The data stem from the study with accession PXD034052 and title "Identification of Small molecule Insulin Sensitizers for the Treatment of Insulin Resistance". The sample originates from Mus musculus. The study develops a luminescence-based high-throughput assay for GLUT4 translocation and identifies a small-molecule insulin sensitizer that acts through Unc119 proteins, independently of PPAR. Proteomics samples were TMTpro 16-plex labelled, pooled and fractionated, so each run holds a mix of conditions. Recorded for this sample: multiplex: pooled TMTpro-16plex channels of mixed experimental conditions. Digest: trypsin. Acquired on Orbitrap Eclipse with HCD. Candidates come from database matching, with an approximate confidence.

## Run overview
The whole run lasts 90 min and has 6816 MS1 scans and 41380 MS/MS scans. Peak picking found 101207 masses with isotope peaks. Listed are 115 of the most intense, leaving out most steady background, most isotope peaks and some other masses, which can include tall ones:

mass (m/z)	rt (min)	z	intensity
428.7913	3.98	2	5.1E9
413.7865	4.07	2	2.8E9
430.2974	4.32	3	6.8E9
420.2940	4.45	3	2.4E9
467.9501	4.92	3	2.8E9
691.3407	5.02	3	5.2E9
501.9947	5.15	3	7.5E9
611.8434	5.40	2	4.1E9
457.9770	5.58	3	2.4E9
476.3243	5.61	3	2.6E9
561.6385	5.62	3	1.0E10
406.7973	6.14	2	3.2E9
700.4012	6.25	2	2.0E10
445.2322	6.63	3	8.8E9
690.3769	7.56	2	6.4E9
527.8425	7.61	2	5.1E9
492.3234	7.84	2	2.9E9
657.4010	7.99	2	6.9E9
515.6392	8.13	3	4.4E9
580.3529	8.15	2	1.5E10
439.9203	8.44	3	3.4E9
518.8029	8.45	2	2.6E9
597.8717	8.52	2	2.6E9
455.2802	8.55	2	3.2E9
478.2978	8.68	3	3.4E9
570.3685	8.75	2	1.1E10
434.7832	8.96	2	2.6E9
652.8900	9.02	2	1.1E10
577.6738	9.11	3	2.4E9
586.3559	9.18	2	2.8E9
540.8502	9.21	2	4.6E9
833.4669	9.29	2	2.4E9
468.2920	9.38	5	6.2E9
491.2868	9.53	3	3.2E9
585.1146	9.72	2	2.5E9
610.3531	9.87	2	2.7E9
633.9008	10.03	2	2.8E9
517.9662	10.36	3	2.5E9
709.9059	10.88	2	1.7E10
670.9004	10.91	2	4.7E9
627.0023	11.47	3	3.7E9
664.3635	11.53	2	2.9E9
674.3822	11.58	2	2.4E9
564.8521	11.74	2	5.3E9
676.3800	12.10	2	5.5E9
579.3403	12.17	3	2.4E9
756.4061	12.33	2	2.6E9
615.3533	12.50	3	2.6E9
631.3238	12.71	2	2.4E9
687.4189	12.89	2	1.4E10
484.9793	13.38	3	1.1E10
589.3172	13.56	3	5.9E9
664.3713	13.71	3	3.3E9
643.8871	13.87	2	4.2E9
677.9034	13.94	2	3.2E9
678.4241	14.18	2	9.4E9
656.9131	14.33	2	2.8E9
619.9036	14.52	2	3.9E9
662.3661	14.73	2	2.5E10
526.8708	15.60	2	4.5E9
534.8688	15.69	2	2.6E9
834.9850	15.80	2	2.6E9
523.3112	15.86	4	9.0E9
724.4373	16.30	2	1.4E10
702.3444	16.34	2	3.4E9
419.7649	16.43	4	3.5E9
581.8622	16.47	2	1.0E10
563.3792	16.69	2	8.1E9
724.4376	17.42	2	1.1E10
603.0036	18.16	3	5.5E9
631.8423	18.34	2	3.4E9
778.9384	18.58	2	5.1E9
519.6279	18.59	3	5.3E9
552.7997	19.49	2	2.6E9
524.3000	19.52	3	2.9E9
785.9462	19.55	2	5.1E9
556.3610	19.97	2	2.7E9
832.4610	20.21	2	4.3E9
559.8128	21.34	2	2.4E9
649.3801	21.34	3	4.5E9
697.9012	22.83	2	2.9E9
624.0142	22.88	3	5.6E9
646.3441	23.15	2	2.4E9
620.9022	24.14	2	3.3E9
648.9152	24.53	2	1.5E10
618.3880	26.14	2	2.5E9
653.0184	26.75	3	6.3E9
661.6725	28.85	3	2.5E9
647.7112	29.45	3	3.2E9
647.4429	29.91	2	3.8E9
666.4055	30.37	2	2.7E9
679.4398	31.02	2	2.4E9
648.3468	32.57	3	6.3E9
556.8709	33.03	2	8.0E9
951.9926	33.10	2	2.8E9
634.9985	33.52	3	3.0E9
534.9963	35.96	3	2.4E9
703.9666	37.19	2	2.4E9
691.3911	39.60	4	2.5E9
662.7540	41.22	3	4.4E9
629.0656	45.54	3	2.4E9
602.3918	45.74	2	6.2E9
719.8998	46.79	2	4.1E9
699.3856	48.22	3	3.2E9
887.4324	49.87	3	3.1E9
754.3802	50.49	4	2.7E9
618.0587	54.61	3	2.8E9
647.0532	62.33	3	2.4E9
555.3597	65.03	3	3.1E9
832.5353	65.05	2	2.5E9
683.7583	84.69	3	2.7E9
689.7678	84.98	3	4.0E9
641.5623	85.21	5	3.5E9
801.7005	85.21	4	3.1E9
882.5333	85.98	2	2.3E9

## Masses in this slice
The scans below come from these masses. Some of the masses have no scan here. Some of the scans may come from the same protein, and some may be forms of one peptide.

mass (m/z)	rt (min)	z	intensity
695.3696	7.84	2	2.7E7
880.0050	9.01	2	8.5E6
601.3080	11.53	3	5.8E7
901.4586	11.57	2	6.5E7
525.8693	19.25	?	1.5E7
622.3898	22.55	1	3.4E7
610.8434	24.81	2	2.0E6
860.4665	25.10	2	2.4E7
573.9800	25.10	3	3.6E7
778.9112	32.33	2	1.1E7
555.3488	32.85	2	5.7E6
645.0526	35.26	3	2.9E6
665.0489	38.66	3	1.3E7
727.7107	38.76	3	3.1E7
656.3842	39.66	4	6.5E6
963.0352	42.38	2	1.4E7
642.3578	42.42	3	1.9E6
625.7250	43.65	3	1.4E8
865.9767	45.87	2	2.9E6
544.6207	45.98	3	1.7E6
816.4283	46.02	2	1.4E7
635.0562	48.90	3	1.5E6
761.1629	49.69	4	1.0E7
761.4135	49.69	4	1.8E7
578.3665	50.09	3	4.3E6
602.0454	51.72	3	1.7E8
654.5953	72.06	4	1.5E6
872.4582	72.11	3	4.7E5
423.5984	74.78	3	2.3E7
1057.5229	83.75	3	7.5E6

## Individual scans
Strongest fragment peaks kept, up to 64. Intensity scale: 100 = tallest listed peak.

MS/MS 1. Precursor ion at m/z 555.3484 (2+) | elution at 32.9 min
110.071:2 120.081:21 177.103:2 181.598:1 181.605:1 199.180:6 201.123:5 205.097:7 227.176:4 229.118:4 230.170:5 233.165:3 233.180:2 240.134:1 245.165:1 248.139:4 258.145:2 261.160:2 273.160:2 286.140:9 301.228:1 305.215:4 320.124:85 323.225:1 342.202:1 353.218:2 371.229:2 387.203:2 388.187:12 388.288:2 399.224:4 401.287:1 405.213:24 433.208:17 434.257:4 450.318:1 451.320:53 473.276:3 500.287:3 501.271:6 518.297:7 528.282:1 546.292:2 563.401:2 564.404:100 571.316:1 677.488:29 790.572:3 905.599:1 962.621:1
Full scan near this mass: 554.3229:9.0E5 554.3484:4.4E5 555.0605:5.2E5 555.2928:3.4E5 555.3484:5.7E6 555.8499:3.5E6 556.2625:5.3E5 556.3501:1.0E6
Explained peaks: 451.320 (y1), 564.404 (y2), 677.488 (y3), 790.572 (y4), 905.599 (y5), 962.621 (y6), 205.097 (b2), 320.124 (b3), 433.208 (b4), 546.292 (b5), 528.282 (b5-H2O), 177.103 (a2), 405.213 (a4), 518.297 (a5), 199.180 (internal LI-CO), 201.123 (internal DL-CO), 227.176 (internal LI), 229.118 (internal DL), 286.140 (internal GDL), 342.202 (internal DLI), 399.224 (internal GDLI), 120.081 (immonium F), 305.215 (whole tag)
Putative peptide: FGDLILK[TMTpro] - 50%; else FGDLLLK[TMTpro] - 50%
The sequence fits with Ile and with Leu.
Source protein: Pre-mRNA-processing-splicing factor 8 (Prpf8, Q99PV0)

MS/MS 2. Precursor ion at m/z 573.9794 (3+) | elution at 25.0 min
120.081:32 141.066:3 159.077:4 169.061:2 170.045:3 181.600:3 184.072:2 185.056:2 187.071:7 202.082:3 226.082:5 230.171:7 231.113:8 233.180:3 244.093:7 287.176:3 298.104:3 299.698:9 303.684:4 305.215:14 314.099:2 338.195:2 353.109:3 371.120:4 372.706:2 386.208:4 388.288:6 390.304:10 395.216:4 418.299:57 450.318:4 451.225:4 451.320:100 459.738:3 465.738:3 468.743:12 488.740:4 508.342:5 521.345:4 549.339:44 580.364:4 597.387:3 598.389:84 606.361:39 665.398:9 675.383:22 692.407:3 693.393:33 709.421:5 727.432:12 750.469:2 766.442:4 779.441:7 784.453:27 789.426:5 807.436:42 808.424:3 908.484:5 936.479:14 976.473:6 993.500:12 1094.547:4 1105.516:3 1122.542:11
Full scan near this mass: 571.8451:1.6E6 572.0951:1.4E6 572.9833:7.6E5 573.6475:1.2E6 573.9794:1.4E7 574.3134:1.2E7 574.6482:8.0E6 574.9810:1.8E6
Explained peaks: 451.320 (y1), 598.389 (y2), 299.698 (y2++), 727.432 (y3), 784.453 (y4), 418.299 (b1), 549.339 (b2), 606.361 (b3), 693.393 (b4), 807.436 (b5), 936.479 (b6), 993.500 (b7), 1122.542 (b8), 709.421 (y3-H2O), 766.442 (y4-H2O), 675.383 (b4-H2O), 789.426 (b5-H2O), 976.473 (b7-NH3), 1105.516 (b8-NH3), 390.304 (a1), 521.345 (a2), 665.398 (a4), 779.441 (a5), 908.484 (a6), 1094.547 (a8), 159.077 (internal EG-CO), 169.061 (internal EG-H2O), 184.072 (internal SN-H2O), 187.071 (internal EG), 202.082 (internal SN), 226.082 (internal NE-H2O), 244.093 (internal NE), 120.081 (immonium F), 305.215 (whole tag)
Putative peptide: [TMTpro]-LMGSNEGEFK[TMTpro] - 99%
Source protein: Collagen alpha-1(III) chain (Col3a1, P08121)

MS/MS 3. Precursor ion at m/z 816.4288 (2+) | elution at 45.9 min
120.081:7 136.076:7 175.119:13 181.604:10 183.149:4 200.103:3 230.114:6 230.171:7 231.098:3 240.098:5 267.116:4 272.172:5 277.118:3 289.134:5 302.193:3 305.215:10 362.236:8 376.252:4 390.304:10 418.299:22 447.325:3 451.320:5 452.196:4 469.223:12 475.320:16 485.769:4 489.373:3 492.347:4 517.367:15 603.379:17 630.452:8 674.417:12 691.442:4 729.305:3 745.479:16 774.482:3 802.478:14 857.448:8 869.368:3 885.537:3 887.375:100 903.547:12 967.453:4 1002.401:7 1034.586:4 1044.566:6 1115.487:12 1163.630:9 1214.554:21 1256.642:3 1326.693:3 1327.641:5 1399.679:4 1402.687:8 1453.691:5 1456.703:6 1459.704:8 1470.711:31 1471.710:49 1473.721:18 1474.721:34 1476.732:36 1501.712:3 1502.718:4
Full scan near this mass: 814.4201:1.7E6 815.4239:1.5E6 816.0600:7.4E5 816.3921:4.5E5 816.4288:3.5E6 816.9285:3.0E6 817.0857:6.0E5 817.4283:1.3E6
Explained peaks: 175.119 (y1), 469.223 (y3), 729.305 (y5), 887.375 (y7), 1002.401 (y8), 1115.487 (y9), 1214.554 (y10), 418.299 (b1), 517.367 (b2), 630.452 (b3), 745.479 (b4), 903.547 (b6), 1034.586 (b7), 1163.630 (b8), 1326.693 (b9), 289.134 (y2-NH3), 452.196 (y3-NH3), 869.368 (y7-H2O), 885.537 (b6-H2O), 390.304 (a1), 489.373 (a2), 136.076 (immonium Y), 305.215 (whole tag)
Putative peptide: [TMTpro]-LVLDGTMEYMR - 99%
Source protein: U6 snRNA-associated Sm-like protein LSm7 (Lsm7, Q9CQQ8)

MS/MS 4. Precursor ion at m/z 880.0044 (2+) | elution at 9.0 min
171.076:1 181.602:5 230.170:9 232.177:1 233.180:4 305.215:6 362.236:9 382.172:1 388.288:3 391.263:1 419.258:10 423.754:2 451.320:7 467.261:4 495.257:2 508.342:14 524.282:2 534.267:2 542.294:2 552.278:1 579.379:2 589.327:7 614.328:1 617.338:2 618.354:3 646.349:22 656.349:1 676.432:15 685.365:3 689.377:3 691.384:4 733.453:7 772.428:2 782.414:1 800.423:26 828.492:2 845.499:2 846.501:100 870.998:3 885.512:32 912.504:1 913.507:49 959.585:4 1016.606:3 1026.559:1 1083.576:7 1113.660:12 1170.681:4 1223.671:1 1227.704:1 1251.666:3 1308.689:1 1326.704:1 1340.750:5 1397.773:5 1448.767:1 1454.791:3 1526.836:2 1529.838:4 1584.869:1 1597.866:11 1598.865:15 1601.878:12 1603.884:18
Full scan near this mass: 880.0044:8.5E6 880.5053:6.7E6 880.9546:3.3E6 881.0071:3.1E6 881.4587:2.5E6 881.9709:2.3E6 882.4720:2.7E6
Explained peaks: 451.320 (y1), 508.342 (y2), 579.379 (y3), 676.432 (y4), 733.453 (y5), 846.501 (y6), 959.585 (y7), 1016.606 (y8), 1113.660 (y9), 1170.681 (y10), 1227.704 (y11), 1340.750 (y12), 1397.773 (y13), 362.236 (b1), 419.258 (b2), 589.327 (b4), 646.349 (b5), 800.423 (b7), 913.507 (b8), 1026.559 (b9), 1083.576 (b10), 1251.666 (b12), 1308.689 (b13), 782.414 (b7-H2O), 391.263 (a2), 618.354 (a5), 772.428 (a7), 885.512 (a8), 1223.671 (a12), 870.998 (p-H2O++), 171.076 (internal GP[Oxidation]), 382.172 (internal P[Oxidation]GGPG), 495.257 (internal P[Oxidation]GGPGL), 305.215 (whole tag)
Putative peptide: [TMTpro]-GGP[Oxidation]GGPGLP[Oxidation]GPAGK[TMTpro] - 90%
Source protein: Collagen alpha-1(III) chain (Col3a1, P08121)

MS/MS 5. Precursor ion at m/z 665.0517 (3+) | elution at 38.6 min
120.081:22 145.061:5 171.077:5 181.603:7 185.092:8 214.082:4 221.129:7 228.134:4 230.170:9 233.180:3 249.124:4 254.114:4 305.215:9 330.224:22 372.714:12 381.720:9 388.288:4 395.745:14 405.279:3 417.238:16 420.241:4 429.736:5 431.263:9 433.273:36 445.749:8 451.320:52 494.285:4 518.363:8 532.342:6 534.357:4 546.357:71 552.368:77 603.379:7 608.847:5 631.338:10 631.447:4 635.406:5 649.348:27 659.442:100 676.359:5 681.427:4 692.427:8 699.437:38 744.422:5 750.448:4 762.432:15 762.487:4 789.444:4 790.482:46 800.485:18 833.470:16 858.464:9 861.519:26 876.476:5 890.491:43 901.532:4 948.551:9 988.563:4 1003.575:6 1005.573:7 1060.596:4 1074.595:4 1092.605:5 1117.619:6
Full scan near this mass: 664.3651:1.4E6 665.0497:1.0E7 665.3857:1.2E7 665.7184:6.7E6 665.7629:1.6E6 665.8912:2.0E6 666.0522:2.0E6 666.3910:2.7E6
Explained peaks: 451.320 (y1), 552.368 (y2), 699.437 (y3), 800.485 (y4), 901.532 (y5), 988.563 (y6), 433.273 (b1), 546.357 (b2), 659.442 (b3), 790.482 (b4), 861.519 (b5), 948.551 (b6), 1005.573 (b7), 1092.605 (b8), 534.357 (y2-H2O), 681.427 (y3-H2O), 1074.595 (b8-H2O), 405.279 (a1), 518.363 (a2), 631.447 (a3), 762.487 (a4), 145.061 (internal SG), 221.129 (internal TF-CO), 249.124 (internal TF), 120.081 (immonium F), 305.215 (whole tag)
Putative peptide: [TMTpro]-QILMASGSTTFTK[TMTpro] - 99%
Source protein: Pre-mRNA-processing-splicing factor 8 (Prpf8, Q99PV0)

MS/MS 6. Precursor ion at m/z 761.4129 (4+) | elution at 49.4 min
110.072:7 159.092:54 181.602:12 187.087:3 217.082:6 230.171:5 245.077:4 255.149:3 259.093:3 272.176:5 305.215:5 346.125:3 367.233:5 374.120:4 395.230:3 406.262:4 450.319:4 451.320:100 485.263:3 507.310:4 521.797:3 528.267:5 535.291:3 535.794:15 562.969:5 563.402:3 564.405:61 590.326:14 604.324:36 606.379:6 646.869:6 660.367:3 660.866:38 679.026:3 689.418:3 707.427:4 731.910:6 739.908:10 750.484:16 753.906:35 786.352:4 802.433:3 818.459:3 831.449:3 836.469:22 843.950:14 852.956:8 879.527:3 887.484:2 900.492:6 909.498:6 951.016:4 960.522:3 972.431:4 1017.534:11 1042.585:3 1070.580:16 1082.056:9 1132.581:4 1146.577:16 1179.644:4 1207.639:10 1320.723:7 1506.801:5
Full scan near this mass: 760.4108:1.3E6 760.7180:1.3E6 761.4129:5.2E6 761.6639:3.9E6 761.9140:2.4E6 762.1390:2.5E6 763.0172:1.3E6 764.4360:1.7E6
Explained peaks: 451.320 (y1), 564.405 (y2), 750.484 (y3), 879.527 (y4), 406.262 (b1), 507.310 (b2), 606.379 (b3), 707.427 (b4), 836.469 (b5), 1070.580 (b7), 535.794 (b7++), 1207.639 (b8), 604.324 (b8++), 1320.723 (b9), 660.866 (b9++), 1506.801 (b10), 753.906 (b10++), 802.433 (b11++), 535.291 (b11+++), 852.956 (b12++), 909.498 (b13++), 1017.534 (b15++), 1082.056 (b16++), 1146.577 (b17++), 367.233 (y3-NH3++), 660.367 (y8-H2O++), 689.418 (b4-H2O), 818.459 (b5-H2O), 843.950 (b12-H2O++), 900.492 (b13-H2O++), 951.016 (b14-H2O++), 1042.585 (a7), 1179.644 (a8), 217.082 (internal TD), 245.077 (internal DE), 259.093 (internal EE), 346.125 (internal TDE), 374.120 (internal DEE), 485.263 (internal PHHI), 528.267 (internal PTLTD), 110.072 (immonium H), 159.092 (immonium W), 305.215 (whole tag)
Putative peptide: [TMTpro]-TTVTEPHHIWPTLTDEEWIK[TMTpro] isolated at M+1 - 99%
Source protein: Pre-mRNA-processing-splicing factor 8 (Prpf8, Q99PV0)

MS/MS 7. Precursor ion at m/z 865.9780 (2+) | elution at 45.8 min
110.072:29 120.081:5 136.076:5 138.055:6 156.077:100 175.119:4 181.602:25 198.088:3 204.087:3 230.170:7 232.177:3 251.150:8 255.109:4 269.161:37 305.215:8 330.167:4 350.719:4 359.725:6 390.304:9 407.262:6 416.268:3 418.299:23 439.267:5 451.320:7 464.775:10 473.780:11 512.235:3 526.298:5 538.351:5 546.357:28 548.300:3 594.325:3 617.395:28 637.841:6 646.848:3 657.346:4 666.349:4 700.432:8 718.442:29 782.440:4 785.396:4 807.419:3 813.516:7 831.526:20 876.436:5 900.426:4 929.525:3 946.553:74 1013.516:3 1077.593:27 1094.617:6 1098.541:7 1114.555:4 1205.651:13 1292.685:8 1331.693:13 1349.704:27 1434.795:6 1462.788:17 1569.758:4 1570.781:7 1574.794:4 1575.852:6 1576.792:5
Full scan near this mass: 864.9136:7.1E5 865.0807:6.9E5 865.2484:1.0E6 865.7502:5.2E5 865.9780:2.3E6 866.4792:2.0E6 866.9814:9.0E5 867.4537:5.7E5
Explained peaks: 156.077 (y1), 269.161 (y2), 439.267 (y4), 526.298 (y5), 785.396 (y7), 900.426 (y8), 1013.516 (y9), 1114.555 (y10), 418.299 (b1), 546.357 (b2), 617.395 (b3), 718.442 (b4), 831.526 (b5), 946.553 (b6), 1077.593 (b7), 1205.651 (b8), 1292.685 (b9), 1349.704 (b10), 1462.788 (b11), 251.150 (y2-H2O), 700.432 (b4-H2O), 813.516 (b5-H2O), 929.525 (b6-NH3), 1331.693 (b10-H2O), 390.304 (a1), 1434.795 (a11), 330.167 (internal TLD), 110.072 (immonium H), 305.215 (whole tag)
Putative peptide: [TMTpro]-LQATLDMQSGIIH - 99%
Source protein: 26S proteasome non-ATPase regulatory subunit 11 (Psmd11, Q8BG32)

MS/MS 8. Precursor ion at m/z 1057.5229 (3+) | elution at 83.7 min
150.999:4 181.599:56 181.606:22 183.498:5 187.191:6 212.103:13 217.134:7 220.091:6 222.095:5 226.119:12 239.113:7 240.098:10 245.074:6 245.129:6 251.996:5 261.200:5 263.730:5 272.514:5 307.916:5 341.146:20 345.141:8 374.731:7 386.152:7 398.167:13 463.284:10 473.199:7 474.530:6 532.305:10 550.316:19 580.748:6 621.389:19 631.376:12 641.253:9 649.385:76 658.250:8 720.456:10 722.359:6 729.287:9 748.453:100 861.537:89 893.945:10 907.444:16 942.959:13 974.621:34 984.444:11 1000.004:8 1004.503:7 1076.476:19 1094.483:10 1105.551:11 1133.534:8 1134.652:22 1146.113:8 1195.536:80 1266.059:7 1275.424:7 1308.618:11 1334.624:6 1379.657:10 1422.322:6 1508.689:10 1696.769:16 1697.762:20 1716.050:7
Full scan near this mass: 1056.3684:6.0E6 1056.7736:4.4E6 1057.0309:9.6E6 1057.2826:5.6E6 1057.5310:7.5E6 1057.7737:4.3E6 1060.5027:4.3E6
Explained peaks: 641.253 (y5), 984.444 (y8), 1195.536 (y10), 1308.618 (y11), 1379.657 (y12), 1508.689 (y13), 1696.769 (y15), 463.284 (b2), 550.316 (b3), 649.385 (b4), 748.453 (b5), 861.537 (b6), 974.621 (b7), 1134.652 (b8), 532.305 (b3-H2O), 631.376 (b4-H2O), 621.389 (a4), 720.456 (a5), 212.103 (internal PN), 217.134 (internal PF-CO), 226.119 (internal PQ), 245.129 (internal PF), 341.146 (internal PQD), 386.152 (internal C[Carbamidomethyl]PQ), 398.167 (internal PQDG), 658.250 (internal PQDGME), 1697.762 (y15 iso1)
Putative peptide: [TMTpro]-GTSVVLIC[Carbamidomethyl]PQDGMEAIPNPFVQQQDT plus a sodium ion in place of a proton (+21.982 Da), site not determined - 90%
Source protein: U6 snRNA-associated Sm-like protein LSm7 (Lsm7, Q9CQQ8)

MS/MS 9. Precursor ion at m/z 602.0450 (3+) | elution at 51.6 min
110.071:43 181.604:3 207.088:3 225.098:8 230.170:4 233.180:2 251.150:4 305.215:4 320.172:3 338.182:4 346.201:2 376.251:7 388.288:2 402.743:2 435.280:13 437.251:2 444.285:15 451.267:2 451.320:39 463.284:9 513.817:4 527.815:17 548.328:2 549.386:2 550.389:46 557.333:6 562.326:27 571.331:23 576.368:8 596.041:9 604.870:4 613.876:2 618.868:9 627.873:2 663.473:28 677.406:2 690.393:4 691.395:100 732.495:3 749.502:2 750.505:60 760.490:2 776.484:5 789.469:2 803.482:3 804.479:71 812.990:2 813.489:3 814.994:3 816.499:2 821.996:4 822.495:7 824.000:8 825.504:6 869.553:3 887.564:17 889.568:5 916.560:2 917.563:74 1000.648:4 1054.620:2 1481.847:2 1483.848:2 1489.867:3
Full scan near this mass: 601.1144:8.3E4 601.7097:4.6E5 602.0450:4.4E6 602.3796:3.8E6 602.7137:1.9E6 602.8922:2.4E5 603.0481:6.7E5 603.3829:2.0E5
Explained peaks: 451.320 (y1), 550.389 (y2), 663.473 (y3), 750.505 (y4), 887.564 (y5), 444.285 (y5++), 1000.648 (y6), 376.251 (b1), 463.284 (b2), 576.368 (b3), 691.395 (b4), 804.479 (b5), 917.563 (b6), 1054.620 (b7), 527.815 (b7++), 571.331 (b8++), 627.873 (b9++), 677.406 (b10++), 732.495 (y4-H2O), 869.553 (y5-H2O), 562.326 (b8-H2O++), 618.868 (b9-H2O++), 776.484 (a5), 889.568 (a6), 596.041 (p-H2O+++), 207.088 (internal HS-H2O), 225.098 (internal HS), 251.150 (internal LH), 320.172 (internal LHS-H2O), 338.182 (internal LHS), 437.251 (internal HSIV), 451.267 (internal ILHS), 110.071 (immonium H), 305.215 (whole tag)
Putative peptide: [TMTpro]-ASIDILHSIVK[TMTpro] - 99%
Source protein: 26S proteasome non-ATPase regulatory subunit 11 (Psmd11, Q8BG32)

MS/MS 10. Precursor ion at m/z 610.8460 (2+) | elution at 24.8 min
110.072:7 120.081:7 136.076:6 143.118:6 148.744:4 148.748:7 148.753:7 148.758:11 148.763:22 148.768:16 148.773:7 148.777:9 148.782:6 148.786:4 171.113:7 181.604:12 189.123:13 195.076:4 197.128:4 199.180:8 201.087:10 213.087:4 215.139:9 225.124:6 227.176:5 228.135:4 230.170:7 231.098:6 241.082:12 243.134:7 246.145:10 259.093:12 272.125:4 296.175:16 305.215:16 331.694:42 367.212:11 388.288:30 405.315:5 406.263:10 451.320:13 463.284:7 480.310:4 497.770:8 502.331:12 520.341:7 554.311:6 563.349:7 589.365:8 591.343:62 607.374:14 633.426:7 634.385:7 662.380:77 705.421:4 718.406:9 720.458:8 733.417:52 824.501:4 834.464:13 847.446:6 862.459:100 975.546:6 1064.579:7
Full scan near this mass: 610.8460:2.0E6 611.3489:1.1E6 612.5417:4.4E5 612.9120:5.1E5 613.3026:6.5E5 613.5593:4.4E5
Explained peaks: 189.123 (y2), 246.145 (y3), 406.263 (b1), 463.284 (b2), 591.343 (b3), 662.380 (b4), 733.417 (b5), 862.459 (b6), 975.546 (b7), 171.113 (y2-H2O), 228.135 (y3-H2O), 563.349 (a3), 634.385 (a4), 705.421 (a5), 834.464 (a6), 201.087 (internal AE), 215.139 (internal EL-CO), 225.124 (internal EL-H2O), 243.134 (internal EL), 272.125 (internal AAE), 305.215 (whole tag)
Putative peptide: [TMTpro]-TGQAAELGGL - 99%
Source protein: 26S proteasome non-ATPase regulatory subunit 11 (Psmd11, Q8BG32)

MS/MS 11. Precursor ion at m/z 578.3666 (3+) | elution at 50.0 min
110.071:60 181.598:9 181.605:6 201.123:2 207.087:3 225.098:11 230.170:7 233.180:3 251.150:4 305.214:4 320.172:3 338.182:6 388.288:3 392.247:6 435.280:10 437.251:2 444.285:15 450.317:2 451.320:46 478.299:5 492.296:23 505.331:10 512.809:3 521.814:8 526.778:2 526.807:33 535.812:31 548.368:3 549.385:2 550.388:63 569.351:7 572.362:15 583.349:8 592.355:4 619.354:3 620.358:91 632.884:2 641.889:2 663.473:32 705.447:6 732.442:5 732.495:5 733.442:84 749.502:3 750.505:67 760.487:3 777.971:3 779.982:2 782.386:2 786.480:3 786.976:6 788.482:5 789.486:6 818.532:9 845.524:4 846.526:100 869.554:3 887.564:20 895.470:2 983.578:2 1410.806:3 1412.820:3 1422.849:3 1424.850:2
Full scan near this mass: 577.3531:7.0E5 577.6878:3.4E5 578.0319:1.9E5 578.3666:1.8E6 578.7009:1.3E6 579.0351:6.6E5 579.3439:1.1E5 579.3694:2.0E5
Compared with scan 9, this peptide measures about 71.04 Da lighter. Recurring here: scan 9's y1, y2, y3, y4, y5 and y5++. Moved by the same mass: scan 9's b2 to 392.247 (b1 here), b3 to 505.331 (b2 here), b4 to 620.358 (b3 here), b5 to 733.442 (b4 here), b6 to 846.526 (b5 here).
Explained peaks: 451.320 (y1), 550.388 (y2), 663.473 (y3), 750.505 (y4), 887.564 (y5), 444.285 (y5++), 392.247 (b1), 505.331 (b2), 620.358 (b3), 733.442 (b4), 846.526 (b5), 983.578 (b6), 492.296 (b6++), 535.812 (b7++), 592.355 (b8++), 641.889 (b9++), 732.495 (y4-H2O), 869.554 (y5-H2O), 435.280 (y5-H2O++), 548.368 (y7-H2O++), 526.807 (b7-H2O++), 583.349 (b8-H2O++), 632.884 (b9-H2O++), 705.447 (a4), 818.532 (a5), 572.362 (p-H2O+++), 201.123 (internal SI), 207.087 (internal HS-H2O), 225.098 (internal HS), 251.150 (internal LH), 320.172 (internal LHS-H2O), 338.182 (internal LHS), 437.251 (internal HSIV), 110.071 (immonium H), 305.214 (whole tag)
Putative peptide: [TMTpro]-SIDILHSIVK[TMTpro] - 99%
Source protein: 26S proteasome non-ATPase regulatory subunit 11 (Psmd11, Q8BG32)

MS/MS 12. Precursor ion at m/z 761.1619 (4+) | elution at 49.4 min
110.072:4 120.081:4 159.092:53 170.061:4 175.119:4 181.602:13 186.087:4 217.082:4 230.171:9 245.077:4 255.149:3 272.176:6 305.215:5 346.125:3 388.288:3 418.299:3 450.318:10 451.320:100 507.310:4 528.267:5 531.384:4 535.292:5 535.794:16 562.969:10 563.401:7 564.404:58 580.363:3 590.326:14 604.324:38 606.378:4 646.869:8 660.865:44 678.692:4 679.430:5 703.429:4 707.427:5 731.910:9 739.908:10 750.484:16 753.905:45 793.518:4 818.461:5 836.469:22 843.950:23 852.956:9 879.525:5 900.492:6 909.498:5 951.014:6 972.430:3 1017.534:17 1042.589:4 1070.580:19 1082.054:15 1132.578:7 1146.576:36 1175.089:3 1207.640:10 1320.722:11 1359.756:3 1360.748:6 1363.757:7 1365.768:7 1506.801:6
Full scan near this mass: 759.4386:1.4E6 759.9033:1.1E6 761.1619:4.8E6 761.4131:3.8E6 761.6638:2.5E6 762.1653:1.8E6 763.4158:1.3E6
Explained peaks: 451.320 (y1), 564.404 (y2), 750.484 (y3), 879.525 (y4), 507.310 (b2), 606.378 (b3), 707.427 (b4), 836.469 (b5), 1070.580 (b7), 535.794 (b7++), 1207.640 (b8), 604.324 (b8++), 1320.722 (b9), 660.865 (b9++), 1506.801 (b10), 753.905 (b10++), 535.292 (b11+++), 852.956 (b12++), 909.498 (b13++), 1017.534 (b15++), 678.692 (b15+++), 1082.054 (b16++), 1146.576 (b17++), 818.461 (b5-H2O), 843.950 (b12-H2O++), 900.492 (b13-H2O++), 951.014 (b14-H2O++), 679.430 (a4), 1042.589 (a7), 217.082 (internal TD), 245.077 (internal DE), 346.125 (internal TDE), 528.267 (internal PTLTD), 110.072 (immonium H), 159.092 (immonium W), 305.215 (whole tag)
Putative peptide: [TMTpro]-TTVTEPHHIWPTLTDEEWIK[TMTpro] - 99%
Source protein: Pre-mRNA-processing-splicing factor 8 (Prpf8, Q99PV0)

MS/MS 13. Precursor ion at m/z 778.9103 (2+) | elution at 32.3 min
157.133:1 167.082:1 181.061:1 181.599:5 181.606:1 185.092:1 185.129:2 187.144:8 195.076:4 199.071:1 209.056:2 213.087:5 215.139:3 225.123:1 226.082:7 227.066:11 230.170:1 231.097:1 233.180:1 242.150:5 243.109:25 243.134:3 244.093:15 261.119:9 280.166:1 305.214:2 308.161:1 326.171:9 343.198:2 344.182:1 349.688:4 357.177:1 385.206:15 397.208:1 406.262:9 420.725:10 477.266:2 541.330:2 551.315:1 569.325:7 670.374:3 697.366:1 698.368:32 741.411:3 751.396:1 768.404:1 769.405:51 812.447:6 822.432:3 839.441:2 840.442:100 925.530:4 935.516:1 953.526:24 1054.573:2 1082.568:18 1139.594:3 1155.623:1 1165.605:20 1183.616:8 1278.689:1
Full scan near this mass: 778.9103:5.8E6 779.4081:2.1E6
Explained peaks: 261.119 (y2), 406.262 (b1), 569.325 (b2), 698.368 (b3), 769.405 (b4), 840.442 (b5), 953.526 (b6), 1082.568 (b7), 1183.616 (b8), 243.109 (y2-H2O), 244.093 (y2-NH3), 357.177 (y3-NH3), 551.315 (b2-H2O), 751.396 (b4-H2O), 822.432 (b5-H2O), 935.516 (b6-H2O), 1165.605 (b8-H2O), 1278.689 (b9-H2O), 541.330 (a2), 670.374 (a3), 741.411 (a4), 812.447 (a5), 925.530 (a6), 1054.573 (a7), 1155.623 (a8), 157.133 (internal AL-CO), 185.129 (internal AL), 187.144 (internal TI-CO), 213.087 (internal ET-H2O), 215.139 (internal TI), 225.123 (internal LE-H2O), 231.097 (internal ET), 242.150 (internal IQ), 243.134 (internal LE), 326.171 (internal LET-H2O), 343.198 (internal TIQ), 344.182 (internal LET), 385.206 (internal EAAL), 305.214 (whole tag)
Putative peptide: [TMTpro]-TYEAALETIQN - 99%
Source protein: 26S proteasome non-ATPase regulatory subunit 11 (Psmd11, Q8BG32)

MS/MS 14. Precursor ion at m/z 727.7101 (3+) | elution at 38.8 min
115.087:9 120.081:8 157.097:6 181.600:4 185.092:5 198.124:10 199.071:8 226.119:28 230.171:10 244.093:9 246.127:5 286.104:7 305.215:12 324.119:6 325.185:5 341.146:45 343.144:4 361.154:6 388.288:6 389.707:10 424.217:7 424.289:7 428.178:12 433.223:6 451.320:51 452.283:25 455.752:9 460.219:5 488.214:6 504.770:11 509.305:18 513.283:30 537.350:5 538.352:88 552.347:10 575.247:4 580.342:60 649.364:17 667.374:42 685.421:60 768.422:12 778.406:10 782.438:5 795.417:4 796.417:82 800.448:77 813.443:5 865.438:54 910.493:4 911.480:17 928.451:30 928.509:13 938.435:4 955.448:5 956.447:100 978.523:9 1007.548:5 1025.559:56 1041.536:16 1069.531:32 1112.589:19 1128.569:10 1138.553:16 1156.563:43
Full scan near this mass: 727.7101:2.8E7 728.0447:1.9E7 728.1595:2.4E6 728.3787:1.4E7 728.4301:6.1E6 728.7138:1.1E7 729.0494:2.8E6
Explained peaks: 451.320 (y1), 538.352 (y2), 685.421 (y3), 800.448 (y4), 928.509 (y5), 1025.559 (y6), 513.283 (y6++), 1112.589 (y7), 452.283 (b1), 509.305 (b2), 580.342 (b3), 667.374 (b4), 796.417 (b5), 956.447 (b6), 1069.531 (b7), 1156.563 (b8), 782.438 (y4-H2O), 910.493 (y5-H2O), 911.480 (y5-NH3), 455.752 (y5-H2O++), 1007.548 (y6-H2O), 504.770 (y6-NH3++), 649.364 (b4-H2O), 778.406 (b5-H2O), 938.435 (b6-H2O), 1138.553 (b8-H2O), 424.289 (a1), 552.347 (a3), 768.422 (a5), 928.451 (a6), 1041.536 (a7), 1128.569 (a8), 157.097 (internal SP-CO), 185.092 (internal SP), 198.124 (internal PQ-CO), 226.119 (internal PQ), 244.093 (internal QD), 341.146 (internal PQD), 343.144 (internal C[Carbamidomethyl]IS-H2O), 361.154 (internal C[Carbamidomethyl]IS), 428.178 (internal SPQD), 488.214 (internal PQDF), 575.247 (internal PQDFS), 120.081 (immonium F), 305.215 (whole tag)
Putative peptide: [TMTpro]-FGASEC[Carbamidomethyl]ISPQDFSK[TMTpro] - 99%
Source protein: Alcohol dehydrogenase class-3 (Adh5, P28474)

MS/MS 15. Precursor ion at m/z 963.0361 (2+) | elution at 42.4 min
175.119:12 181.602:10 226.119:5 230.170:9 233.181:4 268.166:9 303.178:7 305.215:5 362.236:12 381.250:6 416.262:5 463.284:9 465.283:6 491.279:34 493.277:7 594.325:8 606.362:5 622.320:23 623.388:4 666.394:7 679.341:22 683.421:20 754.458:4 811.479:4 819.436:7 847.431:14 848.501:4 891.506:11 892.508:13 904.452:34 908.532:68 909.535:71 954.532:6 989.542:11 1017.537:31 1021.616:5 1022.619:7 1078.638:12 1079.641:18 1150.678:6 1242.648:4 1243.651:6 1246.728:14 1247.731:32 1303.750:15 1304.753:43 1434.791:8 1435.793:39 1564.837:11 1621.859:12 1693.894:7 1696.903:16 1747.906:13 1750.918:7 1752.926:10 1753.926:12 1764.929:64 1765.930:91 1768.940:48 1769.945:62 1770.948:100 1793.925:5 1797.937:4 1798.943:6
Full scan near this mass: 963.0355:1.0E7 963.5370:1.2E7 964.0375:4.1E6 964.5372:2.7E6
Explained peaks: 175.119 (y1), 303.178 (y3), 416.262 (y4), 683.421 (y7), 754.458 (y8), 811.479 (y9), 908.532 (y10), 1021.616 (y11), 1078.638 (y12), 1246.728 (y14), 1303.750 (y15), 1434.791 (y16), 362.236 (b1), 491.279 (b2), 622.320 (b3), 679.341 (b4), 847.431 (b6), 904.452 (b7), 1017.537 (b8), 1242.648 (b11), 666.394 (y7-NH3), 891.506 (y10-NH3), 463.284 (a2), 594.325 (a3), 819.436 (a6), 989.542 (a8), 226.119 (internal GPA), 268.166 (internal GIP), 381.250 (internal PGLI), 493.277 (internal PAGIPG), 305.215 (whole tag), 892.508 (y10-NH3 iso1), 909.535 (y10 iso1), 1243.651 (b11 iso1)
Putative peptide: [TMTpro]-GEMGPAGIPGAPGLIGAR - 99%
Source protein: Collagen alpha-1(III) chain (Col3a1, P08121)

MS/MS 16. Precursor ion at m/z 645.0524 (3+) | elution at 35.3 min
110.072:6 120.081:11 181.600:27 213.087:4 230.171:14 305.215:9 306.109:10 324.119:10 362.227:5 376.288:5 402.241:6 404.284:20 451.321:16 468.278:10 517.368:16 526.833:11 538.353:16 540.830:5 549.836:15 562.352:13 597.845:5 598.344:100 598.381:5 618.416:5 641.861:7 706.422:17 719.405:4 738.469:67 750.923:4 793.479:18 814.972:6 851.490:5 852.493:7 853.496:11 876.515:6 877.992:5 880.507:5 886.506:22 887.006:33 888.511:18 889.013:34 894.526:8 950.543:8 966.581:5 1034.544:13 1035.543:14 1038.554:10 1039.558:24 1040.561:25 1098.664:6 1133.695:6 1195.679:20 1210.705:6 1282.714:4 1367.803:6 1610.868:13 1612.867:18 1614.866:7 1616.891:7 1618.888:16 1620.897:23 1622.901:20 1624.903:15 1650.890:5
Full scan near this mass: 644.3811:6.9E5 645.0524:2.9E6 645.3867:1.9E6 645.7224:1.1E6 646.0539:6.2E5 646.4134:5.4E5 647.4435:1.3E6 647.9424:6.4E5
Explained peaks: 451.321 (y1), 538.353 (y2), 738.469 (y4), 853.496 (y5), 966.581 (y6), 1210.705 (y8), 468.278 (b1), 362.227 (b3++), 540.830 (b6++), 1195.679 (b7), 598.344 (b7++), 1282.714 (b8), 641.861 (b8++), 706.422 (b3-NH3), 402.241 (b4-NH3++), 950.543 (b5-NH3), 120.081 (immonium F), 305.215 (whole tag)
Putative peptide: [TMTpro]-YVRPFLN[Deamidated]SISK[TMTpro] - 99%
Source protein: 26S proteasome non-ATPase regulatory subunit 11 (Psmd11, Q8BG32)

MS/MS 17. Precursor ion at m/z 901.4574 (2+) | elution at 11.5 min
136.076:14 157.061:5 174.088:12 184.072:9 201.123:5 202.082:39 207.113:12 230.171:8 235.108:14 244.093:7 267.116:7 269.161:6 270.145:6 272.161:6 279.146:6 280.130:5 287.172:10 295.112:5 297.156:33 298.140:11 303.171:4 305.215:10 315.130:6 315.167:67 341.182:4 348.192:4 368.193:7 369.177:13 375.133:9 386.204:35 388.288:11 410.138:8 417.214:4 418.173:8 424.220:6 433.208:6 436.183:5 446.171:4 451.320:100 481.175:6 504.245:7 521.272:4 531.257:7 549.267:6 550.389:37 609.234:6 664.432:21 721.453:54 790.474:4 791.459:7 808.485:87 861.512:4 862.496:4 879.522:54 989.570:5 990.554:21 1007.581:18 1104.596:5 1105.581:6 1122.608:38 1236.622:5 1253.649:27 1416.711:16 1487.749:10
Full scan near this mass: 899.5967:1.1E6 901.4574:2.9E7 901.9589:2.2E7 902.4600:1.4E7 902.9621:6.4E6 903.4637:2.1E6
Explained peaks: 451.320 (y1), 550.389 (y2), 664.432 (y3), 721.453 (y4), 808.485 (y5), 879.522 (y6), 1007.581 (y7), 1122.608 (y8), 1253.649 (y9), 1416.711 (y10), 1487.749 (y11), 202.082 (b2), 315.167 (b3), 386.204 (b4), 549.267 (b5), 790.474 (y5-H2O), 791.459 (y5-NH3), 861.512 (y6-H2O), 862.496 (y6-NH3), 989.570 (y7-H2O), 990.554 (y7-NH3), 1104.596 (y8-H2O), 1105.581 (y8-NH3), 1236.622 (y9-NH3), 184.072 (b2-H2O), 297.156 (b3-H2O), 298.140 (b3-NH3), 368.193 (b4-H2O), 369.177 (b4-NH3), 531.257 (b5-H2O), 174.088 (a2), 287.172 (a3), 521.272 (a5), 201.123 (internal SI), 207.113 (internal AY-CO), 235.108 (internal AY), 244.093 (internal DQ), 267.116 (internal YM-CO), 272.161 (internal SIA), 295.112 (internal YM), 315.130 (internal DQA), 348.192 (internal IAY), 375.133 (internal MDQ), 410.138 (internal YMD), 446.171 (internal MDQA), 481.175 (internal AYMD), 136.076 (immonium Y), 305.215 (whole tag)
Putative peptide: NSIAYMDQASGNVK[TMTpro] - 99%
Source protein: Collagen alpha-1(III) chain (Col3a1, P08121)

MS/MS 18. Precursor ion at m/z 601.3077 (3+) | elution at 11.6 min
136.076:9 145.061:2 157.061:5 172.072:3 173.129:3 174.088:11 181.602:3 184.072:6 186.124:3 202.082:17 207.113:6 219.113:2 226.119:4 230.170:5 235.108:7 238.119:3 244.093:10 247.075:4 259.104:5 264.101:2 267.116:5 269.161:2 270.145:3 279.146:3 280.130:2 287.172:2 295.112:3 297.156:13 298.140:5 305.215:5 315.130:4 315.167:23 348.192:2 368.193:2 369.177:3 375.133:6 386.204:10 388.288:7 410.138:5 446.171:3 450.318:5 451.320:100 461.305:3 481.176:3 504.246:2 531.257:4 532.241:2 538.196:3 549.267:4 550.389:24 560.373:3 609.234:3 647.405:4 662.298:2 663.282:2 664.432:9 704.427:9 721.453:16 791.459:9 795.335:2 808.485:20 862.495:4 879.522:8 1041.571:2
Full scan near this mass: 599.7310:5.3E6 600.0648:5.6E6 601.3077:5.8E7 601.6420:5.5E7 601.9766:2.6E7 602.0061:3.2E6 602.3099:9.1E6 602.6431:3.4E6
Same neutral mass as scan 17, in a different charge state and at about the same time. Recurring here: that scan's b4, b5, y1, y2, y3, y4, y5 and y6.
Explained peaks: 451.320 (y1), 550.389 (y2), 664.432 (y3), 721.453 (y4), 808.485 (y5), 879.522 (y6), 202.082 (b2), 315.167 (b3), 386.204 (b4), 549.267 (b5), 795.335 (b7), 647.405 (y3-NH3), 704.427 (y4-NH3), 791.459 (y5-NH3), 862.495 (y6-NH3), 184.072 (b2-H2O), 297.156 (b3-H2O), 298.140 (b3-NH3), 368.193 (b4-H2O), 369.177 (b4-NH3), 531.257 (b5-H2O), 532.241 (b5-NH3), 662.298 (b6-H2O), 663.282 (b6-NH3), 174.088 (a2), 287.172 (a3), 145.061 (internal SG), 172.072 (internal GN), 207.113 (internal AY-CO), 235.108 (internal AY), 244.093 (internal DQ), 247.075 (internal MD), 259.104 (internal SGN), 267.116 (internal YM-CO), 295.112 (internal YM), 315.130 (internal DQA), 348.192 (internal IAY), 375.133 (internal MDQ), 410.138 (internal YMD), 446.171 (internal MDQA), 481.176 (internal AYMD), 538.196 (internal YMDQ), 136.076 (immonium Y), 305.215 (whole tag)
Putative peptide: NSIAYMDQASGNVK[TMTpro] - 99%
Source protein: Collagen alpha-1(III) chain (Col3a1, P08121)

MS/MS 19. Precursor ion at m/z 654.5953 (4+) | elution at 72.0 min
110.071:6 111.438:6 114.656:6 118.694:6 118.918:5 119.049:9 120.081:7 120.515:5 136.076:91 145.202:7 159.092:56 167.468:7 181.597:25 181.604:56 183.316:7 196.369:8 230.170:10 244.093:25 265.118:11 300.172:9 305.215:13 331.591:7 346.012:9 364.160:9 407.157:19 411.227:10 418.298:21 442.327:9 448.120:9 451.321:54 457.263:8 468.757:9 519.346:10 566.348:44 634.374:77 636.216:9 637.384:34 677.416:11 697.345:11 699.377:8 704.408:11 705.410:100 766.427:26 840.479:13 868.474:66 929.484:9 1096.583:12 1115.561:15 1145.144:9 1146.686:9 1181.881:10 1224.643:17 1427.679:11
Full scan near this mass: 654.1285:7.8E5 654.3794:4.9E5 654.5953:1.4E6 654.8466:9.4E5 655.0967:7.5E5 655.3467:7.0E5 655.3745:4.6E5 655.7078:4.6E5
Explained peaks: 451.321 (y1), 566.348 (y2), 637.384 (y3), 766.427 (y4), 929.484 (y5), 1115.561 (y6), 418.298 (b1), 519.346 (b2), 634.374 (b3), 705.410 (b4), 868.474 (b5), 1096.583 (b7), 1224.643 (b8), 677.416 (a4), 840.479 (a5), 244.093 (internal DQ), 300.172 (internal LW), 407.157 (internal DQY), 136.076 (immonium Y), 159.092 (immonium W), 305.215 (whole tag)
Putative peptide: [TMTpro]-ITDAYLDQYLWYEADK[TMTpro] - 99%
Source protein: Pre-mRNA-processing-splicing factor 8 (Prpf8, Q99PV0)

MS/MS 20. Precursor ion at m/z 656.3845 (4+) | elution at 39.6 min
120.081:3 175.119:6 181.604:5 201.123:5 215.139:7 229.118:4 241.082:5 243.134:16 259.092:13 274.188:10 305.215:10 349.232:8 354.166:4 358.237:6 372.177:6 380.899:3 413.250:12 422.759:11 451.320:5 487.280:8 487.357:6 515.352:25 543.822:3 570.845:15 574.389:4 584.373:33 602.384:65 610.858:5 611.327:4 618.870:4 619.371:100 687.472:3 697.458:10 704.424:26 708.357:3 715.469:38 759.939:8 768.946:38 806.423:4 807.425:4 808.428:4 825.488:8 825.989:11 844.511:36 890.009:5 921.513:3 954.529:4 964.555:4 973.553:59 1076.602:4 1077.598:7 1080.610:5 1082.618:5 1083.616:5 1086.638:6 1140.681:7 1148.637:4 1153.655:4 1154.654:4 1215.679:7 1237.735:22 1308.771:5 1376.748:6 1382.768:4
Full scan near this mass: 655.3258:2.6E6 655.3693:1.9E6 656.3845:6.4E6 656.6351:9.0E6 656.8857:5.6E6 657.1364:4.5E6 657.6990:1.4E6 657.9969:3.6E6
Explained peaks: 175.119 (y1), 274.188 (y2), 611.327 (y5), 1140.681 (y7), 570.845 (y7++), 380.899 (y7+++), 1237.735 (y8), 619.371 (y8++), 413.250 (y8+++), 1308.771 (y9), 704.424 (y10++), 768.946 (y11++), 825.488 (y12++), 890.009 (y13++), 954.529 (y14++), 515.352 (b2), 602.384 (b3), 715.469 (b4), 844.511 (b5), 973.553 (b6), 1086.638 (b7), 1215.679 (b8), 610.858 (y8-NH3++), 759.939 (y11-H2O++), 584.373 (b3-H2O), 697.458 (b4-H2O), 487.357 (a2), 574.389 (a3), 687.472 (a4), 201.123 (internal LS), 215.139 (internal IE-CO), 229.118 (internal EV), 241.082 (internal EE-H2O), 243.134 (internal IE), 259.092 (internal EE), 354.166 (internal IEE-H2O), 372.177 (internal IEE), 964.555 (internal PPK[TMTpro]AHE), 305.215 (whole tag), 825.989 (y12++ iso1)
Putative peptide: [TMTpro]-PLSIEEIEVAPPK[TMTpro]AHEVR - 99%
Source protein: Alcohol dehydrogenase class-3 (Adh5, P28474)

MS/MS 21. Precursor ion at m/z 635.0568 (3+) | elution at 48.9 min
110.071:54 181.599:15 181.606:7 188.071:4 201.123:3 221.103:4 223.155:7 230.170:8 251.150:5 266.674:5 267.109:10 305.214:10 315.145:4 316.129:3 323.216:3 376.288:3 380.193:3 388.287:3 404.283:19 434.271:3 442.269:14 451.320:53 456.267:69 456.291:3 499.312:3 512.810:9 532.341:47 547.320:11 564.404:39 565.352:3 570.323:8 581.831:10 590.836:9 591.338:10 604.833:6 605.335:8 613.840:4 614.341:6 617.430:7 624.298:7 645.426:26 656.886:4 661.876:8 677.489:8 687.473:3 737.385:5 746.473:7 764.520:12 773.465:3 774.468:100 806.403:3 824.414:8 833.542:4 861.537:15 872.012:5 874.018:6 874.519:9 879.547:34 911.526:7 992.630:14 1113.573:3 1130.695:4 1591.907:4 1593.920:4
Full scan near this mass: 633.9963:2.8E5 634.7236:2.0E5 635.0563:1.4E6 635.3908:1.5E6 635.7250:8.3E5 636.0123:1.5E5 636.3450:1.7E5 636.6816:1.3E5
Explained peaks: 451.320 (y1), 564.404 (y2), 677.489 (y3), 764.520 (y4), 879.547 (y5), 992.630 (y6), 565.352 (y7++), 404.283 (b1), 532.341 (b2), 645.426 (b3), 774.468 (b4), 911.526 (b5), 456.267 (b5++), 512.810 (b6++), 570.323 (b7++), 613.840 (b8++), 861.537 (y5-H2O), 604.833 (b8-H2O++), 376.288 (a1), 617.430 (a3), 746.473 (a4), 201.123 (internal SL), 223.155 (internal HI-CO), 251.150 (internal HI), 267.109 (internal EH), 380.193 (internal IEH), 110.071 (immonium H), 305.214 (whole tag), 605.335 (b8-H2O++ iso1), 614.341 (b8++ iso1)
Putative peptide: [TMTpro]-VQIEHIS[Formyl]SLIK[TMTpro] - 90%
Source protein: 26S proteasome non-ATPase regulatory subunit 11 (Psmd11, Q8BG32)

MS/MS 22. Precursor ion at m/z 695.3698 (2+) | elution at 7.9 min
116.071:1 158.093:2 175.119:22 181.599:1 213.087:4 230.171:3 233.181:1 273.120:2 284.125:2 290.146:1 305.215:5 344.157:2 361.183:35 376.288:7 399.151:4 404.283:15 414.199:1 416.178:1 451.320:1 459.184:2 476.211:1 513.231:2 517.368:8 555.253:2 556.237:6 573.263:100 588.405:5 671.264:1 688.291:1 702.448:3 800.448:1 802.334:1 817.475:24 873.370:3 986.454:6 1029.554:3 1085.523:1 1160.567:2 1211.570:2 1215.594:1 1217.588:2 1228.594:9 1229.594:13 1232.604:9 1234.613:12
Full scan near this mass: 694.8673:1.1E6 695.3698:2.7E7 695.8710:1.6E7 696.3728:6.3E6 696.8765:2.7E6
Explained peaks: 175.119 (y1), 290.146 (y2), 361.183 (y3), 476.211 (y4), 573.263 (y5), 688.291 (y6), 802.334 (y7), 873.370 (y8), 986.454 (y9), 404.283 (b1), 517.368 (b2), 588.405 (b3), 702.448 (b4), 817.475 (b5), 1029.554 (b7), 158.093 (y1-NH3), 273.120 (y2-NH3), 344.157 (y3-NH3), 459.184 (y4-NH3), 555.253 (y5-H2O), 556.237 (y5-NH3), 671.264 (y6-NH3), 800.448 (b5-NH3), 376.288 (a1), 213.087 (internal DP), 284.125 (internal PDA), 399.151 (internal DPDA), 414.199 (internal LAND), 305.215 (whole tag)
Putative peptide: [TMTpro]-VLANDPDADR - 99%
Source protein: Phosphopentomutase (Pgm2, Q7TSV4)

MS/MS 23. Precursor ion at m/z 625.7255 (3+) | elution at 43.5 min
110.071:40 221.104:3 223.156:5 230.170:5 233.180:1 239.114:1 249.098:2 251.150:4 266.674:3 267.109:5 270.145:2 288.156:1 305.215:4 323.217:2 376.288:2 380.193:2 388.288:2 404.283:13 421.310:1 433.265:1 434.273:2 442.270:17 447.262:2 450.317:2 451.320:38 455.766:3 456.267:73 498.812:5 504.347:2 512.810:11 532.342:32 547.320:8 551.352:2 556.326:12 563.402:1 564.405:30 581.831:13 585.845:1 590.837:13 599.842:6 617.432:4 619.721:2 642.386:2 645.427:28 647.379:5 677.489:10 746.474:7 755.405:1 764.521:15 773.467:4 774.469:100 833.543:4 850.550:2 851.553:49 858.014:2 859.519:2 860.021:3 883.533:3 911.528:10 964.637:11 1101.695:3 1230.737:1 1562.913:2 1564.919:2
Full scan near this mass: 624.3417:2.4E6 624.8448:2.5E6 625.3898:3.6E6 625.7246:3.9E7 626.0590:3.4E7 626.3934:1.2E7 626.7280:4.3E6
Against scan 21, the neutral mass is about 27.99 Da lighter. Recurring here: scan 21's b4, b5, b5++, b6++, y1, y2, y3 and y4. Moved by the same mass, divided by the ion's charge: that scan's b7++ to 556.326, b8++ to 599.842, y5 to 851.553, y6 to 964.637, y7++ to 551.352.
Explained peaks: 451.320 (y1), 564.405 (y2), 677.489 (y3), 764.521 (y4), 851.553 (y5), 964.637 (y6), 1101.695 (y7), 551.352 (y7++), 1230.737 (y8), 404.283 (b1), 532.342 (b2), 645.427 (b3), 774.469 (b4), 911.528 (b5), 456.267 (b5++), 512.810 (b6++), 556.326 (b7++), 599.842 (b8++), 833.543 (y5-H2O), 447.262 (b5-H2O++), 547.320 (b7-H2O++), 590.837 (b8-H2O++), 647.379 (b9-H2O++), 376.288 (a1), 504.347 (a2), 617.432 (a3), 746.474 (a4), 883.533 (a5), 619.721 (p-H2O+++), 223.156 (internal HI-CO), 239.114 (internal EH-CO), 249.098 (internal EH-H2O), 251.150 (internal HI), 267.109 (internal EH), 270.145 (internal ISS-H2O), 288.156 (internal ISS), 380.193 (internal IEH), 110.071 (immonium H), 305.215 (whole tag)
Putative peptide: [TMTpro]-VQIEHISSLIK[TMTpro] - 99%
Source protein: 26S proteasome non-ATPase regulatory subunit 11 (Psmd11, Q8BG32)

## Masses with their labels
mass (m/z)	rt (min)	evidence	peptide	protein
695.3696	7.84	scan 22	[TMTpro]-VLANDPDADR	Pgm2
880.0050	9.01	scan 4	[TMTpro]-GGP[Oxidation]GGPGLP[Oxidation]GPAGK[TMTpro]	Col3a1
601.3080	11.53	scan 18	NSIAYMDQASGNVK[TMTpro]	Col3a1
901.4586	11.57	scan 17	NSIAYMDQASGNVK[TMTpro]	Col3a1
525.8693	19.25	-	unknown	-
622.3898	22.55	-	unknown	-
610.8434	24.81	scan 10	[TMTpro]-TGQAAELGGL	Psmd11
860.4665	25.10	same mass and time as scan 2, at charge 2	[TMTpro]-LMGSNEGEFK[TMTpro]	Col3a1
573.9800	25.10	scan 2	[TMTpro]-LMGSNEGEFK[TMTpro]	Col3a1
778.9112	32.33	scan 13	[TMTpro]-TYEAALETIQN	Psmd11
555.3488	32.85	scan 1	FGDLILK[TMTpro] (I or L uncertain)	Prpf8
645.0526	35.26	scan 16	[TMTpro]-YVRPFLN[Deamidated]SISK[TMTpro]	Psmd11
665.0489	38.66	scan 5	[TMTpro]-QILMASGSTTFTK[TMTpro]	Prpf8
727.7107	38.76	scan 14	[TMTpro]-FGASEC[Carbamidomethyl]ISPQDFSK[TMTpro]	Adh5
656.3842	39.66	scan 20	[TMTpro]-PLSIEEIEVAPPK[TMTpro]AHEVR	Adh5
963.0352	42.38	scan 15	[TMTpro]-GEMGPAGIPGAPGLIGAR	Col3a1
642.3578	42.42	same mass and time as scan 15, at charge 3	[TMTpro]-GEMGPAGIPGAPGLIGAR	Col3a1
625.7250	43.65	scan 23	[TMTpro]-VQIEHISSLIK[TMTpro]	Psmd11
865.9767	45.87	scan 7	[TMTpro]-LQATLDMQSGIIH	Psmd11
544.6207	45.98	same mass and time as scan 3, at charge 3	[TMTpro]-LVLDGTMEYMR	Lsm7
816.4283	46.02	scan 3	[TMTpro]-LVLDGTMEYMR	Lsm7
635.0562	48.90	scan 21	[TMTpro]-VQIEHIS[Formyl]SLIK[TMTpro]	Psmd11
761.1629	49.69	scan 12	[TMTpro]-TTVTEPHHIWPTLTDEEWIK[TMTpro]	Prpf8
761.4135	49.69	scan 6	[TMTpro]-TTVTEPHHIWPTLTDEEWIK[TMTpro] isolated at M+1	Prpf8
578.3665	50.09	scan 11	[TMTpro]-SIDILHSIVK[TMTpro]	Psmd11
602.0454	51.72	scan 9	[TMTpro]-ASIDILHSIVK[TMTpro]	Psmd11
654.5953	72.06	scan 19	[TMTpro]-ITDAYLDQYLWYEADK[TMTpro]	Prpf8
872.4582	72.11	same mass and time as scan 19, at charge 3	[TMTpro]-ITDAYLDQYLWYEADK[TMTpro]	Prpf8
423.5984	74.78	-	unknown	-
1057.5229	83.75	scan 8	[TMTpro]-GTSVVLIC[Carbamidomethyl]PQDGMEAIPNPFVQQQDT, carrying a sodium ion in place of a proton (+21.982 Da) at an undetermined site	Lsm7

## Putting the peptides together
- Scans 1, 5, 6, 12 and 19: 4 peptides of Pre-mRNA-processing-splicing factor 8 (Prpf8, Q99PV0). These scans cover residues 917-932, 1246-1258, 1902-1908 and 1959-1978 of its 2335 residues.
- Scans 2, 4, 15, 17 and 18: 4 peptides of Collagen alpha-1(III) chain (Col3a1, P08121). These scans cover residues 395-412, 596-609, 1372-1385 and 1390-1399 of its 1464 residues.
- Scans 3 and 8: 2 peptides of U6 snRNA-associated Sm-like protein LSm7 (Lsm7, Q9CQQ8). These scans cover residues 46-56 and 78-103 of its 103 residues.
- Scans 7, 9, 10, 11, 13, 16, 21 and 23: 7 peptides of 26S proteasome non-ATPase regulatory subunit 11 (Psmd11, Q8BG32). These scans cover residues 22-32, 60-69, 72-82, 206-218, 345-355 and 396-406 of its 422 residues.
- Scans 14 and 20: 2 peptides of Alcohol dehydrogenase class-3 (Adh5, P28474). These scans cover residues 19-36 and 235-248 of its 374 residues.